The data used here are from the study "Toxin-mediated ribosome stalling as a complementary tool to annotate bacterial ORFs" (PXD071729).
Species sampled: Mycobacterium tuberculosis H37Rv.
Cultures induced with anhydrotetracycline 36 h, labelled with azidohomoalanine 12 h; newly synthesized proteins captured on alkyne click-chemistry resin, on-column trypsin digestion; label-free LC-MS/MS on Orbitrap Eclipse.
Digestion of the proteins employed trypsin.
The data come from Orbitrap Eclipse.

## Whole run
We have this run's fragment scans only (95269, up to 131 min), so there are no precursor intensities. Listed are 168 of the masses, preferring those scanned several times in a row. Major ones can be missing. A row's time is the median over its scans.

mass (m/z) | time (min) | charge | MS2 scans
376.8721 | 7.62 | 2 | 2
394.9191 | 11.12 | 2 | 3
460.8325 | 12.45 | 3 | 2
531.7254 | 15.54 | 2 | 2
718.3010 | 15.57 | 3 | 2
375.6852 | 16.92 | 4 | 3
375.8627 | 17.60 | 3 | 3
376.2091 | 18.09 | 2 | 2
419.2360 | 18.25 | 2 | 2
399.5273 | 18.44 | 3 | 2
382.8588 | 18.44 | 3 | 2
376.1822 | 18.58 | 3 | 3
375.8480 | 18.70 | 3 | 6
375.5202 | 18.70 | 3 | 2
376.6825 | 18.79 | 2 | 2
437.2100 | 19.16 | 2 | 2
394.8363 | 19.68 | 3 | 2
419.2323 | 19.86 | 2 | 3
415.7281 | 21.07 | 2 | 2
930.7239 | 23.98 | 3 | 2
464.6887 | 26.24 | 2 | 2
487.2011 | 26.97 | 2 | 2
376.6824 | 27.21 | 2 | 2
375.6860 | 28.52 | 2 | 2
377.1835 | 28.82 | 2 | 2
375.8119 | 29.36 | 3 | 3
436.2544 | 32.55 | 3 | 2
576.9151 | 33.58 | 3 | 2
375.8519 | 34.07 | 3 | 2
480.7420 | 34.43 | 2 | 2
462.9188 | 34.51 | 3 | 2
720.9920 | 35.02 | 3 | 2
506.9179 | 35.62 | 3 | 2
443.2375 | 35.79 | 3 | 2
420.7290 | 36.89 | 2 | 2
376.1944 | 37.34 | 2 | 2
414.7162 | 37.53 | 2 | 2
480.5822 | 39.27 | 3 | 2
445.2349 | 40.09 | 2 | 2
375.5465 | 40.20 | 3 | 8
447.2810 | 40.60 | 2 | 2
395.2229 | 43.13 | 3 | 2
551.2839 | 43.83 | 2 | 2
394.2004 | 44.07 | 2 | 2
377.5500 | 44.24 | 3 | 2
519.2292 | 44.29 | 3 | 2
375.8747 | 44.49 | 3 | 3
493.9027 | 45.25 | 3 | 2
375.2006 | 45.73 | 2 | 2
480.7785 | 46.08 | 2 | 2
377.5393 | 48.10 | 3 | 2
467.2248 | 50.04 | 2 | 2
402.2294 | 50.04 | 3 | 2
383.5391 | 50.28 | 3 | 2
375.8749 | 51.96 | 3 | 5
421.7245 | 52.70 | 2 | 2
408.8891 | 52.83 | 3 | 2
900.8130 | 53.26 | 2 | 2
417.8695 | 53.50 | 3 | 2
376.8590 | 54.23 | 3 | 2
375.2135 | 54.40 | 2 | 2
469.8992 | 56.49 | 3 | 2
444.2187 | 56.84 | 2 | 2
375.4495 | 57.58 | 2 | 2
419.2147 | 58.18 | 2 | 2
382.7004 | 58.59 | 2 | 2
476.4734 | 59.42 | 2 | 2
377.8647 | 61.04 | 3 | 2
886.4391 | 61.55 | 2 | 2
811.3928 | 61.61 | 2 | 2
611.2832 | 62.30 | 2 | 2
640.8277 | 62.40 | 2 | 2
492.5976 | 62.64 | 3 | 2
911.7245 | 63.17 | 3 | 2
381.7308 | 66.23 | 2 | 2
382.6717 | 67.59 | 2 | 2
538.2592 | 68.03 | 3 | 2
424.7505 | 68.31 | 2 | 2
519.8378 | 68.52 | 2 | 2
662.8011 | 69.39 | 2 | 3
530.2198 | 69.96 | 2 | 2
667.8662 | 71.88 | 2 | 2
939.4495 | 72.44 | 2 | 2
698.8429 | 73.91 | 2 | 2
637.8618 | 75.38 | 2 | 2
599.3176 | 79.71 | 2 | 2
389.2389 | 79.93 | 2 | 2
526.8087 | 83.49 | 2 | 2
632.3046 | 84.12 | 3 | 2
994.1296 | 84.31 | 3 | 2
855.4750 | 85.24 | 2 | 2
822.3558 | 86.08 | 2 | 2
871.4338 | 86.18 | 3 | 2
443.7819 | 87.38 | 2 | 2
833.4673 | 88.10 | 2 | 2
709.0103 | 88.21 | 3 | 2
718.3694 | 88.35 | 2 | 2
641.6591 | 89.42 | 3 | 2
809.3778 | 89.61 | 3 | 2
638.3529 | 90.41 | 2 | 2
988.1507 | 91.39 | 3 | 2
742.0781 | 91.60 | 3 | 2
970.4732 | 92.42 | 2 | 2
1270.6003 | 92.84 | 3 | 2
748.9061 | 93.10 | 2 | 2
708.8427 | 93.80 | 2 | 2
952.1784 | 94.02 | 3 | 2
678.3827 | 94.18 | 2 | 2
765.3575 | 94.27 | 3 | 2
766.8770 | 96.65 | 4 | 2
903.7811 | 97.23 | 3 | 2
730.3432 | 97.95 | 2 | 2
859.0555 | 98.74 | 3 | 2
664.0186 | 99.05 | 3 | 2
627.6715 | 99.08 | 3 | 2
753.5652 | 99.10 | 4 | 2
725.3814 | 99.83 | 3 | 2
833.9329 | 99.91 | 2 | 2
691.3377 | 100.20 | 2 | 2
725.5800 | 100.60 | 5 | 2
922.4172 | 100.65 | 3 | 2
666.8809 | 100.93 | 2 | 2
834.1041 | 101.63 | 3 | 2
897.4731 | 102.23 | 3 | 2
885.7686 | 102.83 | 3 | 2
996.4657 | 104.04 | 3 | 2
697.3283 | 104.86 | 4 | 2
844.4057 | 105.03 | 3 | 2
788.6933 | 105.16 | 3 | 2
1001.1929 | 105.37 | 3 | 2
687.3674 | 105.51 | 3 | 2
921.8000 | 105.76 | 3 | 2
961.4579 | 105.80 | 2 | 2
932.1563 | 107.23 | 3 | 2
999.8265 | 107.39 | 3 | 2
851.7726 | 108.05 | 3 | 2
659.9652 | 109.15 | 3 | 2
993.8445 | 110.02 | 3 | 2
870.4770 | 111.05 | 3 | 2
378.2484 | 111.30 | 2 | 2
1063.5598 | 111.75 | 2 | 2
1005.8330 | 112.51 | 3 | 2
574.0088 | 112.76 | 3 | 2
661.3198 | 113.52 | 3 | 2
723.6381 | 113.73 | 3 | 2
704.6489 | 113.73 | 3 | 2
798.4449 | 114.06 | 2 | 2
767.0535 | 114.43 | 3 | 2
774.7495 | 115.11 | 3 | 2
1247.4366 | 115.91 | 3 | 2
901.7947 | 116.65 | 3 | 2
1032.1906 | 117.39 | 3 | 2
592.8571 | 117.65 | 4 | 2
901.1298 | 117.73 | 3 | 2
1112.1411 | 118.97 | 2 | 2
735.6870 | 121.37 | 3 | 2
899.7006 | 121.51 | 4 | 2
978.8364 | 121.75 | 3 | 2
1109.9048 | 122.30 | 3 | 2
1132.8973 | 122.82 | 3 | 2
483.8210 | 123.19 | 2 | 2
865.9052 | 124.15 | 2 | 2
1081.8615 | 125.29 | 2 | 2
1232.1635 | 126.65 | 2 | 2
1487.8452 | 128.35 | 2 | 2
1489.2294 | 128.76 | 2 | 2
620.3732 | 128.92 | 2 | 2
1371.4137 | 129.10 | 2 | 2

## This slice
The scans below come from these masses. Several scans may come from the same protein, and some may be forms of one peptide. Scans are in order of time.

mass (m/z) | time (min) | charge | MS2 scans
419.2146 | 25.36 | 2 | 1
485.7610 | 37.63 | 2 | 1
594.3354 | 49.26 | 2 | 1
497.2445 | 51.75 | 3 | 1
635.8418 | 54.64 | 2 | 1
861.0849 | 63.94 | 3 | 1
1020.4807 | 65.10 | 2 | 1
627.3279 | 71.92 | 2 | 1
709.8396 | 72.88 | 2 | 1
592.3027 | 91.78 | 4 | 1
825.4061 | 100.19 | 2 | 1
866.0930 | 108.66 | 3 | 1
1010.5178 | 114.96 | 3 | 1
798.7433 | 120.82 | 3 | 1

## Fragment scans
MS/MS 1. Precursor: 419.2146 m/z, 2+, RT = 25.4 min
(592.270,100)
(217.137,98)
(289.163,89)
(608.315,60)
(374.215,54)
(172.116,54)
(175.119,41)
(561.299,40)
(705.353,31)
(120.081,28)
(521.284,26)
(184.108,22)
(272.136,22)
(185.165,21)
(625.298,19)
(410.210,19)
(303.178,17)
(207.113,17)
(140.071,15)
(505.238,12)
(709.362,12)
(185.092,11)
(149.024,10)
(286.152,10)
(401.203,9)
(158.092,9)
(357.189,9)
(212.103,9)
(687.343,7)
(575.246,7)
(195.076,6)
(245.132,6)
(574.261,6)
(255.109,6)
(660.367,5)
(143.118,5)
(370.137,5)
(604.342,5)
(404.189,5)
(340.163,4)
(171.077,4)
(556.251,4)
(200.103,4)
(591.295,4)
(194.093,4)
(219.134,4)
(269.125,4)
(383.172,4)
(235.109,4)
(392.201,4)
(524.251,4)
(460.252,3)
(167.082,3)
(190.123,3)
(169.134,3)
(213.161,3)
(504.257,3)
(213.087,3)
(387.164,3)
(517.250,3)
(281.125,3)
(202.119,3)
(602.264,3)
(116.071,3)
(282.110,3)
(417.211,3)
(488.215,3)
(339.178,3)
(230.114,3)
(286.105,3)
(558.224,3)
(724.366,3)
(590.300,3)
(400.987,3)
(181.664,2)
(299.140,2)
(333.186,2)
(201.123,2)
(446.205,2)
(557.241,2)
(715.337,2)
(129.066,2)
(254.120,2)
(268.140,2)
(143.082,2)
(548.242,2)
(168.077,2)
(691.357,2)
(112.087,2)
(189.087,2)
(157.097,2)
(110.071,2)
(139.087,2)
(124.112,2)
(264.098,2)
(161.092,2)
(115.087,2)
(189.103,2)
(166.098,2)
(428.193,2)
Candidate: QTSFAQR
Assignment confidence: secure
Source protein: Succinate-semialdehyde dehydrogenase [NADP(+)] 1 (gabD1, P9WNX9)
Ion assignments: y1 at 175.119 | y2 at 303.178 | y3 at 374.215 | y4 at 521.284 | y5 at 608.315 | y6 at 709.362 | b2 at 230.114 | y1-17 at 158.092 | y2-17 at 286.152 | y3-17 at 357.189 | y4-17 at 504.257 | y5-18 at 590.300 | y5-17 at 591.295 | y6-18 at 691.357 | b2-18 at 212.103 | b2-17 at 213.087 | b4-18 at 446.205 | a2 at 202.119 | parent-18(2+) at 410.210 | Imm-R-17 at 112.087 | Imm-F at 120.081
Probable co-eluting peptide: MLSTDNR [z=2] - b2 at 245.132 | y2 at 289.163 | y3 at 404.189 | y4 at 505.238 | b5 at 548.242 | y5 at 592.270 | y6 at 705.353

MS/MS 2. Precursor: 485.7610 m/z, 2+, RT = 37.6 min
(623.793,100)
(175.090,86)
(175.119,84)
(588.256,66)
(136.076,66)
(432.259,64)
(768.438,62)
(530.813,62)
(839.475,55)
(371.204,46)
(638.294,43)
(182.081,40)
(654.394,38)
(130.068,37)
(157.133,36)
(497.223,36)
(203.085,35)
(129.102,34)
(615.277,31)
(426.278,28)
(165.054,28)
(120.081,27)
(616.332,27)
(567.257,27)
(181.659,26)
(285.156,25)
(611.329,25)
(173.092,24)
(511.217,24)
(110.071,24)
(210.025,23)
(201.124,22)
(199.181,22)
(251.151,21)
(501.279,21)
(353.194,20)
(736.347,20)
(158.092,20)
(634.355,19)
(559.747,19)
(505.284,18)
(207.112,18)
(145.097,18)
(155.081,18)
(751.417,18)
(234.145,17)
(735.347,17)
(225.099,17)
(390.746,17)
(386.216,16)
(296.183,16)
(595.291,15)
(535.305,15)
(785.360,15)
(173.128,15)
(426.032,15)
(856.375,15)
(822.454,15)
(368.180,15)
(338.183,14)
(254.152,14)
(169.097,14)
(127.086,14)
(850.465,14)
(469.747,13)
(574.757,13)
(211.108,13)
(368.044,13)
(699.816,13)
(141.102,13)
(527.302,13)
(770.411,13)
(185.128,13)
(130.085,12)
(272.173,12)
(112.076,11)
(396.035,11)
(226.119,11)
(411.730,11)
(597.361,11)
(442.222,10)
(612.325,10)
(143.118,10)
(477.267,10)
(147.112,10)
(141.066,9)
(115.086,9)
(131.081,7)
Candidate: MANGLLHSK
Assignment confidence: secure
Source protein: Probable fatty acid methyltransferase Rv3720 (Rv3720, O69687)
Ion assignments: y1 at 147.112 | y2 at 234.145 | y3 at 371.204 | y6 at 654.394 | y7 at 768.438 | y8 at 839.475 | b2 at 203.085 | y1-18 at 129.102 | y1-17 at 130.085 | y3-18 at 353.194 | y7-17 at 751.417 | y8-17 at 822.454 | y8-17(2+) at 411.730 | a2 at 175.090 | NGL internal at 285.156 | LHS internal at 338.183 | Imm-H at 110.071

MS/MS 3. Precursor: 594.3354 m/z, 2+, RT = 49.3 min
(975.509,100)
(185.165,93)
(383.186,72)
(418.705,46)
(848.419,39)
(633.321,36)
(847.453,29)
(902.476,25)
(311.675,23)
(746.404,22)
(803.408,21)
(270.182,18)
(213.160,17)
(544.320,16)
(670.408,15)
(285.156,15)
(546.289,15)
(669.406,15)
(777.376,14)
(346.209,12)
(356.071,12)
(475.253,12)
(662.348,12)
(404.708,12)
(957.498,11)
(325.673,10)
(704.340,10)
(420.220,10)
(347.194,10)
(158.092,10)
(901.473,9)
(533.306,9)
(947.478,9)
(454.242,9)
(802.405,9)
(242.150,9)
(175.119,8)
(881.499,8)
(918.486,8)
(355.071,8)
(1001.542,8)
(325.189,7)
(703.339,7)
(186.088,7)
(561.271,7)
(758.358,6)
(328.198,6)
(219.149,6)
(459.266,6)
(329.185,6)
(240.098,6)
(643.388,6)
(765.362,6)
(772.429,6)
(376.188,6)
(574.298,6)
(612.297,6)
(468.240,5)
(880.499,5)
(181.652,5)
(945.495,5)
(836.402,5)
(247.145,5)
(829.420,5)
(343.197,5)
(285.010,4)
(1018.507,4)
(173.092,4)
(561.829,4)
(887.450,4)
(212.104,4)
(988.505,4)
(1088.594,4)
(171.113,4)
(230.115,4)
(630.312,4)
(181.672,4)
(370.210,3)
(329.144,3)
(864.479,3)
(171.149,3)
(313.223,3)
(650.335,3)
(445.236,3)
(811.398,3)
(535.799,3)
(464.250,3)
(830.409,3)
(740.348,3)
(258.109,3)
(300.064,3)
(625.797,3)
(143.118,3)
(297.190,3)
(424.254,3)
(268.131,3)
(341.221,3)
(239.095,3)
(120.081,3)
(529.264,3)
Candidate: VIGATLSAEQAK
Assignment confidence: secure
Source protein: Probable fatty acid methyltransferase Rv3720 (Rv3720, O69687)
Ion assignments: y3 at 346.209 | y4 at 475.253 | y5 at 546.289 | y6 at 633.321 | y7 at 746.404 | y8 at 847.453 | y9 at 918.486 | y10 at 975.509 | y11 at 1088.594 | b2 at 213.160 | b3 at 270.182 | b4 at 341.221 | y3-18 at 328.198 | y3-17 at 329.185 | y5-17 at 529.264 | y10-18 at 957.498 | y11-18(2+) at 535.799 | b5-18 at 424.254 | a2 at 185.165 | a4 at 313.223 | GAT-18 internal at 212.104 | GAT internal at 230.115 | IGA internal at 242.150 | AEQ internal at 329.144 | IGAT internal at 343.197
Probable co-eluting peptide: ALRDGHDAVADEIASSR [z=3] - y1 at 175.119 | y4 at 420.220 | y5 at 533.306 | b6 at 650.335 | y6 at 662.348 | b7 at 765.362 | y7 at 777.376 | b8 at 836.402 | y9 at 947.478

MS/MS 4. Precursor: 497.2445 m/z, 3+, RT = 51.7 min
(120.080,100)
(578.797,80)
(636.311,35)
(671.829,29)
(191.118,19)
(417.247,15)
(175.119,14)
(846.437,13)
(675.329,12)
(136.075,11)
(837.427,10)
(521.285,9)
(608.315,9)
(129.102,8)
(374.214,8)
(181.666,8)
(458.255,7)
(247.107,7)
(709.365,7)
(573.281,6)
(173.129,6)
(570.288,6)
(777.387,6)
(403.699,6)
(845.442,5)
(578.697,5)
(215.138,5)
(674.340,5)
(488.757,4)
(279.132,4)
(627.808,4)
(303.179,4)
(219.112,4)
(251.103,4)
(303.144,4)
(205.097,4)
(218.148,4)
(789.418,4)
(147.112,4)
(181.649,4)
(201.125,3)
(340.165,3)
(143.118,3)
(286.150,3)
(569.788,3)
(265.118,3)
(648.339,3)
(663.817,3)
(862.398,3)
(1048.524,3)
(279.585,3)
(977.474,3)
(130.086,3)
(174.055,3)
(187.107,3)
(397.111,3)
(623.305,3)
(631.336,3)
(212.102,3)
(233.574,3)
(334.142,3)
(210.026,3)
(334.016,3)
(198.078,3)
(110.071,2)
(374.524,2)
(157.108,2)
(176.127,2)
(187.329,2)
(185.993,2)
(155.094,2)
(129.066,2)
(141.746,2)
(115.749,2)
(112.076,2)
Compared with scan 1, the neutral mass is about 652.30 Da heavier. Shared peaks include scan 1's y1, y2, y3, y4, y5 and y6.
Candidate: FADYRQTSFAQR
Assignment confidence: secure
Source protein: Succinate-semialdehyde dehydrogenase [NADP(+)] 1 (gabD1, P9WNX9)
Ion assignments: y1 at 175.119 | y2 at 303.179 | y3 at 374.214 | y4 at 521.285 | y5 at 608.315 | y6 at 709.365 | y7 at 837.427 | y9(2+) at 578.797 | y10(2+) at 636.311 | y11(2+) at 671.829 | b2 at 219.112 | b3 at 334.142 | y1-18 at 157.108 | y2-17 at 286.150 | y8-17(2+) at 488.757 | y9-18(2+) at 569.788 | y9-17(2+) at 570.288 | a2 at 191.118 | Imm-F at 120.080 | Imm-Y at 136.075

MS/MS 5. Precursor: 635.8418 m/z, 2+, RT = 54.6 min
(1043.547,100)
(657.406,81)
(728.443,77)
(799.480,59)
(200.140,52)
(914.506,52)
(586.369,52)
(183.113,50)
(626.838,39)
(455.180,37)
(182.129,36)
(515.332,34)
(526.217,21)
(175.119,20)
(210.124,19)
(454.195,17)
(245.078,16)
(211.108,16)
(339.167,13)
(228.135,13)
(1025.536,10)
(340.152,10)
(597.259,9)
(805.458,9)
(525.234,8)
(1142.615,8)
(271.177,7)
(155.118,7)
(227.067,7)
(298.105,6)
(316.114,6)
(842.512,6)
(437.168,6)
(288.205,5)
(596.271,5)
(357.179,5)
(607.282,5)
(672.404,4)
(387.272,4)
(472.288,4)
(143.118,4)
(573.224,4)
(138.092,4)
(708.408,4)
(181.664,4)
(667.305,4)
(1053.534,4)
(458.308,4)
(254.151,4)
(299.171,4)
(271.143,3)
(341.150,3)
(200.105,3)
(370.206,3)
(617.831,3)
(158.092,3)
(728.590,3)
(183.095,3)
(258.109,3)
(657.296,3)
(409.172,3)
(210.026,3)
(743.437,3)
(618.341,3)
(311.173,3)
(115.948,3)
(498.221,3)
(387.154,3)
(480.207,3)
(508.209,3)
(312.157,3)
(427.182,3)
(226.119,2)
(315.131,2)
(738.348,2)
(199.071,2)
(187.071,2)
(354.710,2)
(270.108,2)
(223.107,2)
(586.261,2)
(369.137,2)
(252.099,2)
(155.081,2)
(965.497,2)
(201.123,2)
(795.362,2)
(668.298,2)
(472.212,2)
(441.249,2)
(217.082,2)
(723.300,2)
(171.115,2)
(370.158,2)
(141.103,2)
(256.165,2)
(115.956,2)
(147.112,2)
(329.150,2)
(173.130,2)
Candidate: QVEDAAAAGAVIR
Assignment confidence: secure
Source protein: Succinate-semialdehyde dehydrogenase [NADP(+)] 1 (gabD1, P9WNX9)
Ion assignments: y1 at 175.119 | y2 at 288.205 | y3 at 387.272 | y4 at 458.308 | y5 at 515.332 | y6 at 586.369 | y7 at 657.406 | y8 at 728.443 | y9 at 799.480 | y10 at 914.506 | y11 at 1043.547 | y12 at 1142.615 | b2 at 228.135 | b3 at 357.179 | y1-17 at 158.092 | y2-17 at 271.177 | y11-18 at 1025.536 | b2-18 at 210.124 | b2-17 at 211.108 | b3-18 at 339.167 | b3-17 at 340.152 | b4-18 at 454.195 | b4-17 at 455.180 | b5-18 at 525.234 | b5-17 at 526.217 | b6-18 at 596.271 | b6-17 at 597.259 | b7-18 at 667.305 | b8-18 at 738.348 | b9-18 at 795.362 | a2 at 200.140 | parent-18(2+) at 626.838 | AV-28 internal at 143.118 | AV internal at 171.115 | DA internal at 187.071 | AAG internal at 200.105 | ED-28 internal at 217.082 | ED-18 internal at 227.067 | ED internal at 245.078 | DAA internal at 258.109 | AAAG internal at 271.143 | EDA-18 internal at 298.105 | AGAV internal at 299.171 | EDA internal at 316.114 | EDAA internal at 387.154

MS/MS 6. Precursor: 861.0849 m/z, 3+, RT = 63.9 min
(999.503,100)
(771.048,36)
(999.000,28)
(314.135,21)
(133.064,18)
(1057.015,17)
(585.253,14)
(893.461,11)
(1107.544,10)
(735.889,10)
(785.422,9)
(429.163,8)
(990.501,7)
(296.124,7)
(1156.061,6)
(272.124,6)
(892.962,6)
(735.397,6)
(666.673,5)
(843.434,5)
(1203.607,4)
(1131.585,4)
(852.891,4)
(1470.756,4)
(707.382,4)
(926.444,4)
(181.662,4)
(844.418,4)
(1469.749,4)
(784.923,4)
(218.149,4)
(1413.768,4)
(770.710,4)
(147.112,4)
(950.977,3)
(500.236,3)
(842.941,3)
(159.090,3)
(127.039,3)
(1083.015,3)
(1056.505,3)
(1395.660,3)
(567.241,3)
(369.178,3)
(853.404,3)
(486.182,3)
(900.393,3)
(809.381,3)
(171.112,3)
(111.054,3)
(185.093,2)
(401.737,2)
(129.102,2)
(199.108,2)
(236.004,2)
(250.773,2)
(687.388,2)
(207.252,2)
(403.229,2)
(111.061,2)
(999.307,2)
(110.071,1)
Candidate: VGDPTDPDTDVGPLATEQGRNEVAK
Assignment confidence: probable
Source protein: Succinate-semialdehyde dehydrogenase [NADP(+)] 1 (gabD1, P9WNX9)
Ion assignments: y1 at 147.112 | y2 at 218.149 | y10 at 1131.585 | y14 at 1469.749 | y14(2+) at 735.397 | y15(2+) at 784.923 | y17(2+) at 892.962 | y19(2+) at 999.000 | y20(2+) at 1056.505 | y22(3+) at 770.710 | b3 at 272.124 | b4 at 369.178 | b6 at 585.253 | y19-17(2+) at 990.501 | b6-18 at 567.241 | a2 at 129.102 | DPT-18 internal at 296.124 | DPT internal at 314.135 | DPTD internal at 429.163 | y17(2+) iso1 at 893.461 | y14 iso1 at 1470.756

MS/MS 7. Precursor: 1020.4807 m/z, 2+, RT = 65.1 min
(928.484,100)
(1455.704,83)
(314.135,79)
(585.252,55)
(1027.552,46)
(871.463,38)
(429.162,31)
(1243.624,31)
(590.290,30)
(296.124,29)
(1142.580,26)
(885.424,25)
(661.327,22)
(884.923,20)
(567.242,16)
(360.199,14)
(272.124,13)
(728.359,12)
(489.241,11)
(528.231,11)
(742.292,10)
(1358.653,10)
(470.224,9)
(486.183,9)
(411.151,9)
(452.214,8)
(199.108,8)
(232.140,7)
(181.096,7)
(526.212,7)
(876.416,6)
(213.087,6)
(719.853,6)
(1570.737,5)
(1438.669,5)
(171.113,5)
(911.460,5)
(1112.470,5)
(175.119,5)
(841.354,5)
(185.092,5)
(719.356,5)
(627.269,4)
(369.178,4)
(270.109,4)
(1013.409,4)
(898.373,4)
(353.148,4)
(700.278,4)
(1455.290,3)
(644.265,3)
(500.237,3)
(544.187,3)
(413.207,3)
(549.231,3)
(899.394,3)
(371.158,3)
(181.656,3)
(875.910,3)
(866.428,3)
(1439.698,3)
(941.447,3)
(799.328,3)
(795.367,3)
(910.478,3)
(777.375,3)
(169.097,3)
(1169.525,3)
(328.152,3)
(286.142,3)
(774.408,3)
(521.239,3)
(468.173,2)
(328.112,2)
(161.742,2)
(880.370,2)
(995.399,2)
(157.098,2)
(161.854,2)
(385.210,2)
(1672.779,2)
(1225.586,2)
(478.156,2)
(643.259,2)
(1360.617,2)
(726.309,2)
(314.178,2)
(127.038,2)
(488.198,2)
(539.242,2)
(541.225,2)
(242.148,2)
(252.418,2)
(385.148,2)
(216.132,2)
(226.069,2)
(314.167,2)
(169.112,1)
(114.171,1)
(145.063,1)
Against scan 6, this peptide measures about 541.29 Da lighter. Shared peaks include that scan's b3, b4 and b6. Shifted by that mass, divided by the ion's charge: that scan's y10 to 590.290 (y5 here), y14 to 928.484 (y9 here), y19(2+) to 728.359 (y14(2+) here).
Candidate: VGDPTDPDTDVGPLATEQGR
Assignment confidence: secure
Source protein: Succinate-semialdehyde dehydrogenase [NADP(+)] 1 (gabD1, P9WNX9)
Ion assignments: y1 at 175.119 | y2 at 232.140 | y3 at 360.199 | y4 at 489.241 | y5 at 590.290 | y6 at 661.327 | y7 at 774.408 | y8 at 871.463 | y9 at 928.484 | y10 at 1027.552 | y11 at 1142.580 | y12 at 1243.624 | y13 at 1358.653 | y14 at 1455.704 | y14(2+) at 728.359 | y15 at 1570.737 | y17(2+) at 884.923 | b2 at 157.098 | b3 at 272.124 | b4 at 369.178 | b5 at 470.224 | b6 at 585.252 | b9 at 898.373 | b10 at 1013.409 | b11 at 1112.470 | y9-18 at 910.478 | y9-17 at 911.460 | y14-17 at 1438.669 | y14-18(2+) at 719.356 | y17-18(2+) at 875.910 | y17-17(2+) at 876.416 | b5-18 at 452.214 | b6-18 at 567.242 | b9-18 at 880.370 | b10-18 at 995.399 | PT-28 internal at 171.113 | PT-18 internal at 181.096 | DP-28 internal at 185.092 | PT internal at 199.108 | DP internal at 213.087 | GDP internal at 270.109 | DPT-18 internal at 296.124 | DPT internal at 314.135 | DPD internal at 328.112 | GDPT internal at 371.158 | DPTD internal at 429.162 | PTDPD internal at 526.212 | PDTDV internal at 528.231 | y14-18(2+) iso1 at 719.853 | y17(2+) iso1 at 885.424

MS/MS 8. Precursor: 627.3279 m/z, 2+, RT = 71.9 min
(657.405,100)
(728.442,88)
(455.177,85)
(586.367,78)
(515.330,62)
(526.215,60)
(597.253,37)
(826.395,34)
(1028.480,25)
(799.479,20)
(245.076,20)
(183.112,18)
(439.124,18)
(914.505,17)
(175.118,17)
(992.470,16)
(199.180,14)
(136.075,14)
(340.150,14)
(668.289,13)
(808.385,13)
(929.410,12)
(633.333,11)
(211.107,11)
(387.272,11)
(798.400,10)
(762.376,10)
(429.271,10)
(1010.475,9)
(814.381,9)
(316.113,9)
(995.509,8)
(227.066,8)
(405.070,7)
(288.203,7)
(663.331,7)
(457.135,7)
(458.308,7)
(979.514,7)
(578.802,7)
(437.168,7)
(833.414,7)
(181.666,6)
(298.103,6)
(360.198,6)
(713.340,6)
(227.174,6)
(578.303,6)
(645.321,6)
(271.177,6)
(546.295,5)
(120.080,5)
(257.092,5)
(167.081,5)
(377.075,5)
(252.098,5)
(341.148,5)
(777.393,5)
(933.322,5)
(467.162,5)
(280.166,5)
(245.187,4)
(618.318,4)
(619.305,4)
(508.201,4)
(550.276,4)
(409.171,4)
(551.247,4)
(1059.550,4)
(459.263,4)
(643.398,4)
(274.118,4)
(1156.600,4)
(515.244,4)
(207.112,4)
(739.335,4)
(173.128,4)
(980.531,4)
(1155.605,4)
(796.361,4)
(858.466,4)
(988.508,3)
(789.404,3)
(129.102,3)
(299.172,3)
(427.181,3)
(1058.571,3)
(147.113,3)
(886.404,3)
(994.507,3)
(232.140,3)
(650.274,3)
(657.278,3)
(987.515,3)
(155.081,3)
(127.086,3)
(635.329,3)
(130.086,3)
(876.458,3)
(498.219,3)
Relative to scan 5, this peptide measures about 17.03 Da lighter. Shared peaks include scan 5's y3, y4, y5, y6, y7, y8, y9 and y10. Moved by the same mass: scan 5's b2 to 211.107, b3 to 340.150.
Candidate: (-17.03)-QVEDAAAAGAVIR
Assignment confidence: secure
Source protein: Succinate-semialdehyde dehydrogenase [NADP(+)] 1 (gabD1, P9WNX9)
Ion assignments: y1 at 175.118 | y2 at 288.203 | y3 at 387.272 | y4 at 458.308 | y5 at 515.330 | y6 at 586.367 | y7 at 657.405 | y8 at 728.442 | y9 at 799.479 | y10 at 914.505 | b2 at 211.107 | b3 at 340.150 | b4 at 455.177 | b5 at 526.215 | b6 at 597.253 | b7 at 668.289 | y2-17 at 271.177 | b4-18 at 437.168 | b5-18 at 508.201 | b7-18 at 650.274 | a2 at 183.112 | a4 at 427.181 | a5 at 498.219 | parent-18(2+) at 618.318 | ED-18 internal at 227.066 | ED internal at 245.076 | EDA-18 internal at 298.103 | AGAV internal at 299.172 | EDA internal at 316.113

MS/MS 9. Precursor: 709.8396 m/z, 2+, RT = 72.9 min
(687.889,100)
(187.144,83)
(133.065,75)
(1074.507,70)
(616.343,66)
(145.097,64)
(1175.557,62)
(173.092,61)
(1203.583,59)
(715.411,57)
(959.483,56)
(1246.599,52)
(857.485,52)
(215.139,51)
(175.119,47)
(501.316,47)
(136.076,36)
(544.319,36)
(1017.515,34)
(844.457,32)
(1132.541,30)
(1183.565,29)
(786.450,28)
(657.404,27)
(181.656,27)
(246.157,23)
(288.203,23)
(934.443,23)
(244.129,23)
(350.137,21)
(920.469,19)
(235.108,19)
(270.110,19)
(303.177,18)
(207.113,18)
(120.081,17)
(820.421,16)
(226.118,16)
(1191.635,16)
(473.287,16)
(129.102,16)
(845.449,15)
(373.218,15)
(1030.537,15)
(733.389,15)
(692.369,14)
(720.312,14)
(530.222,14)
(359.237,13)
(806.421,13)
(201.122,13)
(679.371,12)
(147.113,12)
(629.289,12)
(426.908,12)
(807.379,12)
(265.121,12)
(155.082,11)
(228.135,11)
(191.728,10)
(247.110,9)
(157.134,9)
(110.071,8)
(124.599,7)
Candidate: TAATDDEVDAAIAR
Assignment confidence: secure
Source protein: Succinate-semialdehyde dehydrogenase [NADP(+)] 1 (gabD1, P9WNX9)
Ion assignments: y1 at 175.119 | y2 at 246.157 | y3 at 359.237 | y5 at 501.316 | y6 at 616.343 | y7 at 715.411 | y8 at 844.457 | y9 at 959.483 | y10 at 1074.507 | y11 at 1175.557 | y12 at 1246.599 | b2 at 173.092 | b3 at 244.129 | b2-18 at 155.082 | b3-18 at 226.118 | a2 at 145.097

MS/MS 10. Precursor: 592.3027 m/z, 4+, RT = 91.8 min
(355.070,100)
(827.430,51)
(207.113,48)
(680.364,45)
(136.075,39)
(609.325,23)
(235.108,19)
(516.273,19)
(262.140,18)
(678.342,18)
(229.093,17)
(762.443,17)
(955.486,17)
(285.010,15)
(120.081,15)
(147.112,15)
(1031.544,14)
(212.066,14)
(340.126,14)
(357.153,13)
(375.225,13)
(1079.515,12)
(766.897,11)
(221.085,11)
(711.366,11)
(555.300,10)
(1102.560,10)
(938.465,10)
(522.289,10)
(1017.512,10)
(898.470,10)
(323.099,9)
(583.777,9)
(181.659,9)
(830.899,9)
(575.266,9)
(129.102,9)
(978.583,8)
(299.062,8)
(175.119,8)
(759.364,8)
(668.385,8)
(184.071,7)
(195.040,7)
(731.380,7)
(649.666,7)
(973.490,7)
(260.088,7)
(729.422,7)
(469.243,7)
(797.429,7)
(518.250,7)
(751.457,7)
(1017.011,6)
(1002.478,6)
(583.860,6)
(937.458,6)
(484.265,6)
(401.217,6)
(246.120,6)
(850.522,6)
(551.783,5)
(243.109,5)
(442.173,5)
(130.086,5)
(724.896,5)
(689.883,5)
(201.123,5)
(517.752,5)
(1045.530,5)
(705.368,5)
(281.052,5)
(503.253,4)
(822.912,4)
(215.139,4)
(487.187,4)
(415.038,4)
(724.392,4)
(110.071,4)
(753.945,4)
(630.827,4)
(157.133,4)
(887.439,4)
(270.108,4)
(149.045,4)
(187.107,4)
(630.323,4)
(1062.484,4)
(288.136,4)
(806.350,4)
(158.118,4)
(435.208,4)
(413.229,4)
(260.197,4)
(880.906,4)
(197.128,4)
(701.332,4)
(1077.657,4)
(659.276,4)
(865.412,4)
Candidate: AYVSGDLQAHGVHPGDPYELLK
Assignment confidence: probable
Source protein: Probable fatty acid methyltransferase Rv3720 (Rv3720, O69687)
Ion assignments: y1 at 147.112 | y2 at 260.197 | y6 at 762.443 | y9 at 1031.544 | y9(2+) at 516.273 | y13(2+) at 731.380 | y14(2+) at 766.897 | y17(3+) at 630.323 | y18(2+) at 973.490 | y19(2+) at 1017.011 | y19(3+) at 678.342 | y20(3+) at 711.366 | b2 at 235.108 | y1-18 at 129.102 | y1-17 at 130.086 | b9-18 at 887.439 | a2 at 207.113 | SGD internal at 260.088 | PGD internal at 270.108 | PYEL internal at 503.253 | Imm-H at 110.071 | Imm-Y at 136.075 | y19(2+) iso1 at 1017.512
Probable co-eluting peptide: MQDNWGFTELAAHTR [z=3] - y1 at 175.119 | y3 at 413.229 | y4 at 484.265 | y5 at 555.300 | y6 at 668.385 | y7 at 797.429 | y8 at 898.470 | y10 at 1102.560

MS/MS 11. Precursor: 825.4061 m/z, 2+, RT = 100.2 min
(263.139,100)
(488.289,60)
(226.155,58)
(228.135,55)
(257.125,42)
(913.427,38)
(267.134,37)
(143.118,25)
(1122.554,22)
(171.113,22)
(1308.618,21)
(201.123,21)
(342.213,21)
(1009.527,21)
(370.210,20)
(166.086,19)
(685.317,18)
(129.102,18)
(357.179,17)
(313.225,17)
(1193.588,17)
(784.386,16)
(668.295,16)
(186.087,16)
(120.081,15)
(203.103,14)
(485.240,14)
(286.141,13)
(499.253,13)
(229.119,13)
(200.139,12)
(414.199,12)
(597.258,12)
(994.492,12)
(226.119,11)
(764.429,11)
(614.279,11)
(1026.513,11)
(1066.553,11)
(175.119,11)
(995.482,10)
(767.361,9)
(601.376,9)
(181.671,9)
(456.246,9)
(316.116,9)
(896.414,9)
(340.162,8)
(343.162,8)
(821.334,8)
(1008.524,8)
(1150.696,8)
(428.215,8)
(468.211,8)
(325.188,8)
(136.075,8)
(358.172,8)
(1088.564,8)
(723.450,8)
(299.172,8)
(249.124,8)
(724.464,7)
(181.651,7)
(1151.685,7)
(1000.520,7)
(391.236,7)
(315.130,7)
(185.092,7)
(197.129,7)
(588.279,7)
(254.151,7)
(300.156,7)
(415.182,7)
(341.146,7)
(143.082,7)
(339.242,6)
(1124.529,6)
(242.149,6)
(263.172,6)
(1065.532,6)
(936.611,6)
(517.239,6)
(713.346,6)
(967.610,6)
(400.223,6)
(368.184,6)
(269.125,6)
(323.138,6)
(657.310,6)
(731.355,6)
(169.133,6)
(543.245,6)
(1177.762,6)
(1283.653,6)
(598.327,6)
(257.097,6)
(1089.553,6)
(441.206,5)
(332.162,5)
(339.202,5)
Candidate: AANIDEAVEIANATTF
Assignment confidence: secure
Source protein: Succinate-semialdehyde dehydrogenase [NADP(+)] 1 (gabD1, P9WNX9)
Ion assignments: y1 at 166.086 | y2 at 267.134 | y3 at 368.184 | b2 at 143.082 | b3 at 257.125 | b4 at 370.210 | b5 at 485.240 | b6 at 614.279 | b7 at 685.317 | b8 at 784.386 | b9 at 913.427 | b10 at 1026.513 | y2-18 at 249.124 | b5-17 at 468.211 | b6-17 at 597.258 | b7-17 at 668.295 | b8-17 at 767.361 | b12-18 at 1193.588 | a4 at 342.213 | ANI internal at 299.172 | EAV internal at 300.156 | DEA internal at 316.116 | NID internal at 343.162 | ANAT internal at 358.172 | ANID internal at 414.199 | DEAV internal at 415.182 | EIAN internal at 428.215 | Imm-F at 120.081

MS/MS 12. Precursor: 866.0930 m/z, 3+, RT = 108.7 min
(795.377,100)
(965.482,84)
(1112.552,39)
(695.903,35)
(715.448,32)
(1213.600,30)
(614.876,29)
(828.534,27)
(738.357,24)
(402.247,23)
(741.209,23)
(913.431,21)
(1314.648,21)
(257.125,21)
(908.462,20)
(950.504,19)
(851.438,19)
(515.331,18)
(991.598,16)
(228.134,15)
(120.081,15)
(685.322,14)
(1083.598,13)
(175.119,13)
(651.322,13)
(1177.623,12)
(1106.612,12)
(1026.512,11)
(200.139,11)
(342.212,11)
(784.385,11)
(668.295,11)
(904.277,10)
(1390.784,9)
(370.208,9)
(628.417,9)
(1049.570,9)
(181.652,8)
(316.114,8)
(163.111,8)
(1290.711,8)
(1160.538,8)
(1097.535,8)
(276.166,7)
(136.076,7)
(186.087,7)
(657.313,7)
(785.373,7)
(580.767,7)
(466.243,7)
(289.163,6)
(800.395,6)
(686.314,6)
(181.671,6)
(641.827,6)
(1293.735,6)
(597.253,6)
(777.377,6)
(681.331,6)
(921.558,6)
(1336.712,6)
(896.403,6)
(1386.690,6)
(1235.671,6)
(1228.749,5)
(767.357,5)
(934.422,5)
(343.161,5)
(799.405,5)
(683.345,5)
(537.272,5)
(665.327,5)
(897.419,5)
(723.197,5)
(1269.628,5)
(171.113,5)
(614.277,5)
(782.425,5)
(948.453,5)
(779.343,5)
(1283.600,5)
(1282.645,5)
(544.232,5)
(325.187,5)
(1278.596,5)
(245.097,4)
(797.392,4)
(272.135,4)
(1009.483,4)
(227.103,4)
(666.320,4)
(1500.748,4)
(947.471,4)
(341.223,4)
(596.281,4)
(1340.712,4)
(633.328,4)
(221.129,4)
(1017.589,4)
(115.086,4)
Compared with scan 11, the neutral mass is about 946.46 Da heavier. Shared peaks include that scan's b3, b4, b6, b7, b8, b9 and b10. Shifted by that mass: scan 11's y1 to 1112.552 (y10 here), y2 to 1213.600 (y11 here), y3 to 1314.648 (y12 here).
Candidate: AANIDEAVEIANATTFGLGSNAW(+3.99)TR
Assignment confidence: probable
Source protein: Succinate-semialdehyde dehydrogenase [NADP(+)] 1 (gabD1, P9WNX9)
Ion assignments: y1 at 175.119 | y2 at 276.166 | y3 at 466.243 | y4 at 537.272 | y5 at 651.322 | y6 at 738.357 | y7 at 795.377 | y8 at 908.462 | y9 at 965.482 | y10 at 1112.552 | y11 at 1213.600 | y12 at 1314.648 | b3 at 257.125 | b4 at 370.208 | b6 at 614.277 | b7 at 685.322 | b8 at 784.385 | b9 at 913.431 | b10 at 1026.512 | b13 at 1282.645 | y9-18 at 947.471 | y9-17 at 948.453 | b6-17 at 597.253 | b7-17 at 668.295 | b8-17 at 767.357 | b9-17 at 896.403 | b10-17 at 1009.483 | a2 at 115.086 | a4 at 342.212 | AV internal at 171.113 | AN internal at 186.087 | NI-28 internal at 200.139 | NI internal at 228.134 | DEA internal at 316.114 | NID internal at 343.161 | Imm-F at 120.081

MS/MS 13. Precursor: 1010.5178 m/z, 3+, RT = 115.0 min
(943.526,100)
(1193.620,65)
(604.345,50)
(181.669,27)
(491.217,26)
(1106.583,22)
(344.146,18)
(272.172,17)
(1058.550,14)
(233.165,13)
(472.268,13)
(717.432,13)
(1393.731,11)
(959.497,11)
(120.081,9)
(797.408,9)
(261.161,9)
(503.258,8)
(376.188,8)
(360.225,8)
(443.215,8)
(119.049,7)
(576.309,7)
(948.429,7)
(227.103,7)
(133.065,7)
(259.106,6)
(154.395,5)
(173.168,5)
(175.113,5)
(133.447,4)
Candidate: FIDDIVAGQVFINGM(+15.99)TVSYPELPFGGVK
Assignment confidence: probable
Source protein: Succinate-semialdehyde dehydrogenase [NADP(+)] 1 (gabD1, P9WNX9)
Ion assignments: y4 at 360.225 | y6 at 604.345 | y7 at 717.432 | y9 at 943.526 | y9(2+) at 472.268 | y10 at 1106.583 | y11 at 1193.620 | y13 at 1393.731 | b2 at 261.161 | b3 at 376.188 | b4 at 491.217 | b9 at 959.497 | b10 at 1058.550 | a2 at 233.165 | PE internal at 227.103 | IDD internal at 344.146 | DDIV internal at 443.215 | Imm-F at 120.081

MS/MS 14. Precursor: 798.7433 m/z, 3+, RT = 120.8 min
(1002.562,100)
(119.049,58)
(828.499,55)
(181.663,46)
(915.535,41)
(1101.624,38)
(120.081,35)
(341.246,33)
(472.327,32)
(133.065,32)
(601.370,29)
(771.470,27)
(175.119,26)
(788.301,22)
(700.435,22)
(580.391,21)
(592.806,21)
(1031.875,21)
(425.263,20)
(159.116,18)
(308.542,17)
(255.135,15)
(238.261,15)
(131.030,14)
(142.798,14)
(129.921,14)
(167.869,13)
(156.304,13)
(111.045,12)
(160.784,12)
Candidate: GGFPDGC(+57.02)FQTLLVSSGAVEAILR
Assignment confidence: probable
Source protein: Succinate-semialdehyde dehydrogenase [NADP(+)] 1 (gabD1, P9WNX9)
Ion assignments: y1 at 175.119 | y4 at 472.327 | y5 at 601.370 | y6 at 700.435 | y7 at 771.470 | y8 at 828.499 | y9 at 915.535 | y10 at 1002.562 | y11 at 1101.624 | Imm-F at 120.081

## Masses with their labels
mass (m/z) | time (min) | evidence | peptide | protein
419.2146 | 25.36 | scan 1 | QTSFAQR | gabD1
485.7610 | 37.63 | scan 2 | MANGLLHSK | Rv3720
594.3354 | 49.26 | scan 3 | VIGATLSAEQAK | Rv3720
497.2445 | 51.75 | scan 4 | FADYRQTSFAQR | gabD1
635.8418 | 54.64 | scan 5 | QVEDAAAAGAVIR | gabD1
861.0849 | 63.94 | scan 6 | VGDPTDPDTDVGPLATEQGRNEVAK | gabD1
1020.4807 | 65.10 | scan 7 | VGDPTDPDTDVGPLATEQGR | gabD1
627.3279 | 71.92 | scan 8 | (-17.03)-QVEDAAAAGAVIR | gabD1
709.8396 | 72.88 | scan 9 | TAATDDEVDAAIAR | gabD1
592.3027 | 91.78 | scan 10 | AYVSGDLQAHGVHPGDPYELLK | Rv3720
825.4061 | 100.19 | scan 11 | AANIDEAVEIANATTF | gabD1
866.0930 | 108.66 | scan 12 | AANIDEAVEIANATTFGLGSNAW(+3.99)TR | gabD1
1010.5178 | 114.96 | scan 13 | FIDDIVAGQVFINGM(+15.99)TVSYPELPFGGVK | gabD1
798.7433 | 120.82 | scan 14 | GGFPDGC(+57.02)FQTLLVSSGAVEAILR | gabD1

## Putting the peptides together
- Scans 1, 4, 5, 6, 7, 8, 9, 11, 12, 13 and 14: 10 peptides of Succinate-semialdehyde dehydrogenase [NADP(+)] 1 (gabD1, P9WNX9). These scans cover residues 18-31, 36-47, 176-198, 294-331, 373-397 and 405-432 of its 457 residues.
- Scans 2, 3 and 10: 3 peptides of Probable fatty acid methyltransferase Rv3720 (Rv3720, O69687). These scans cover residues 65-86, 131-139 and 223-234 of its 427 residues.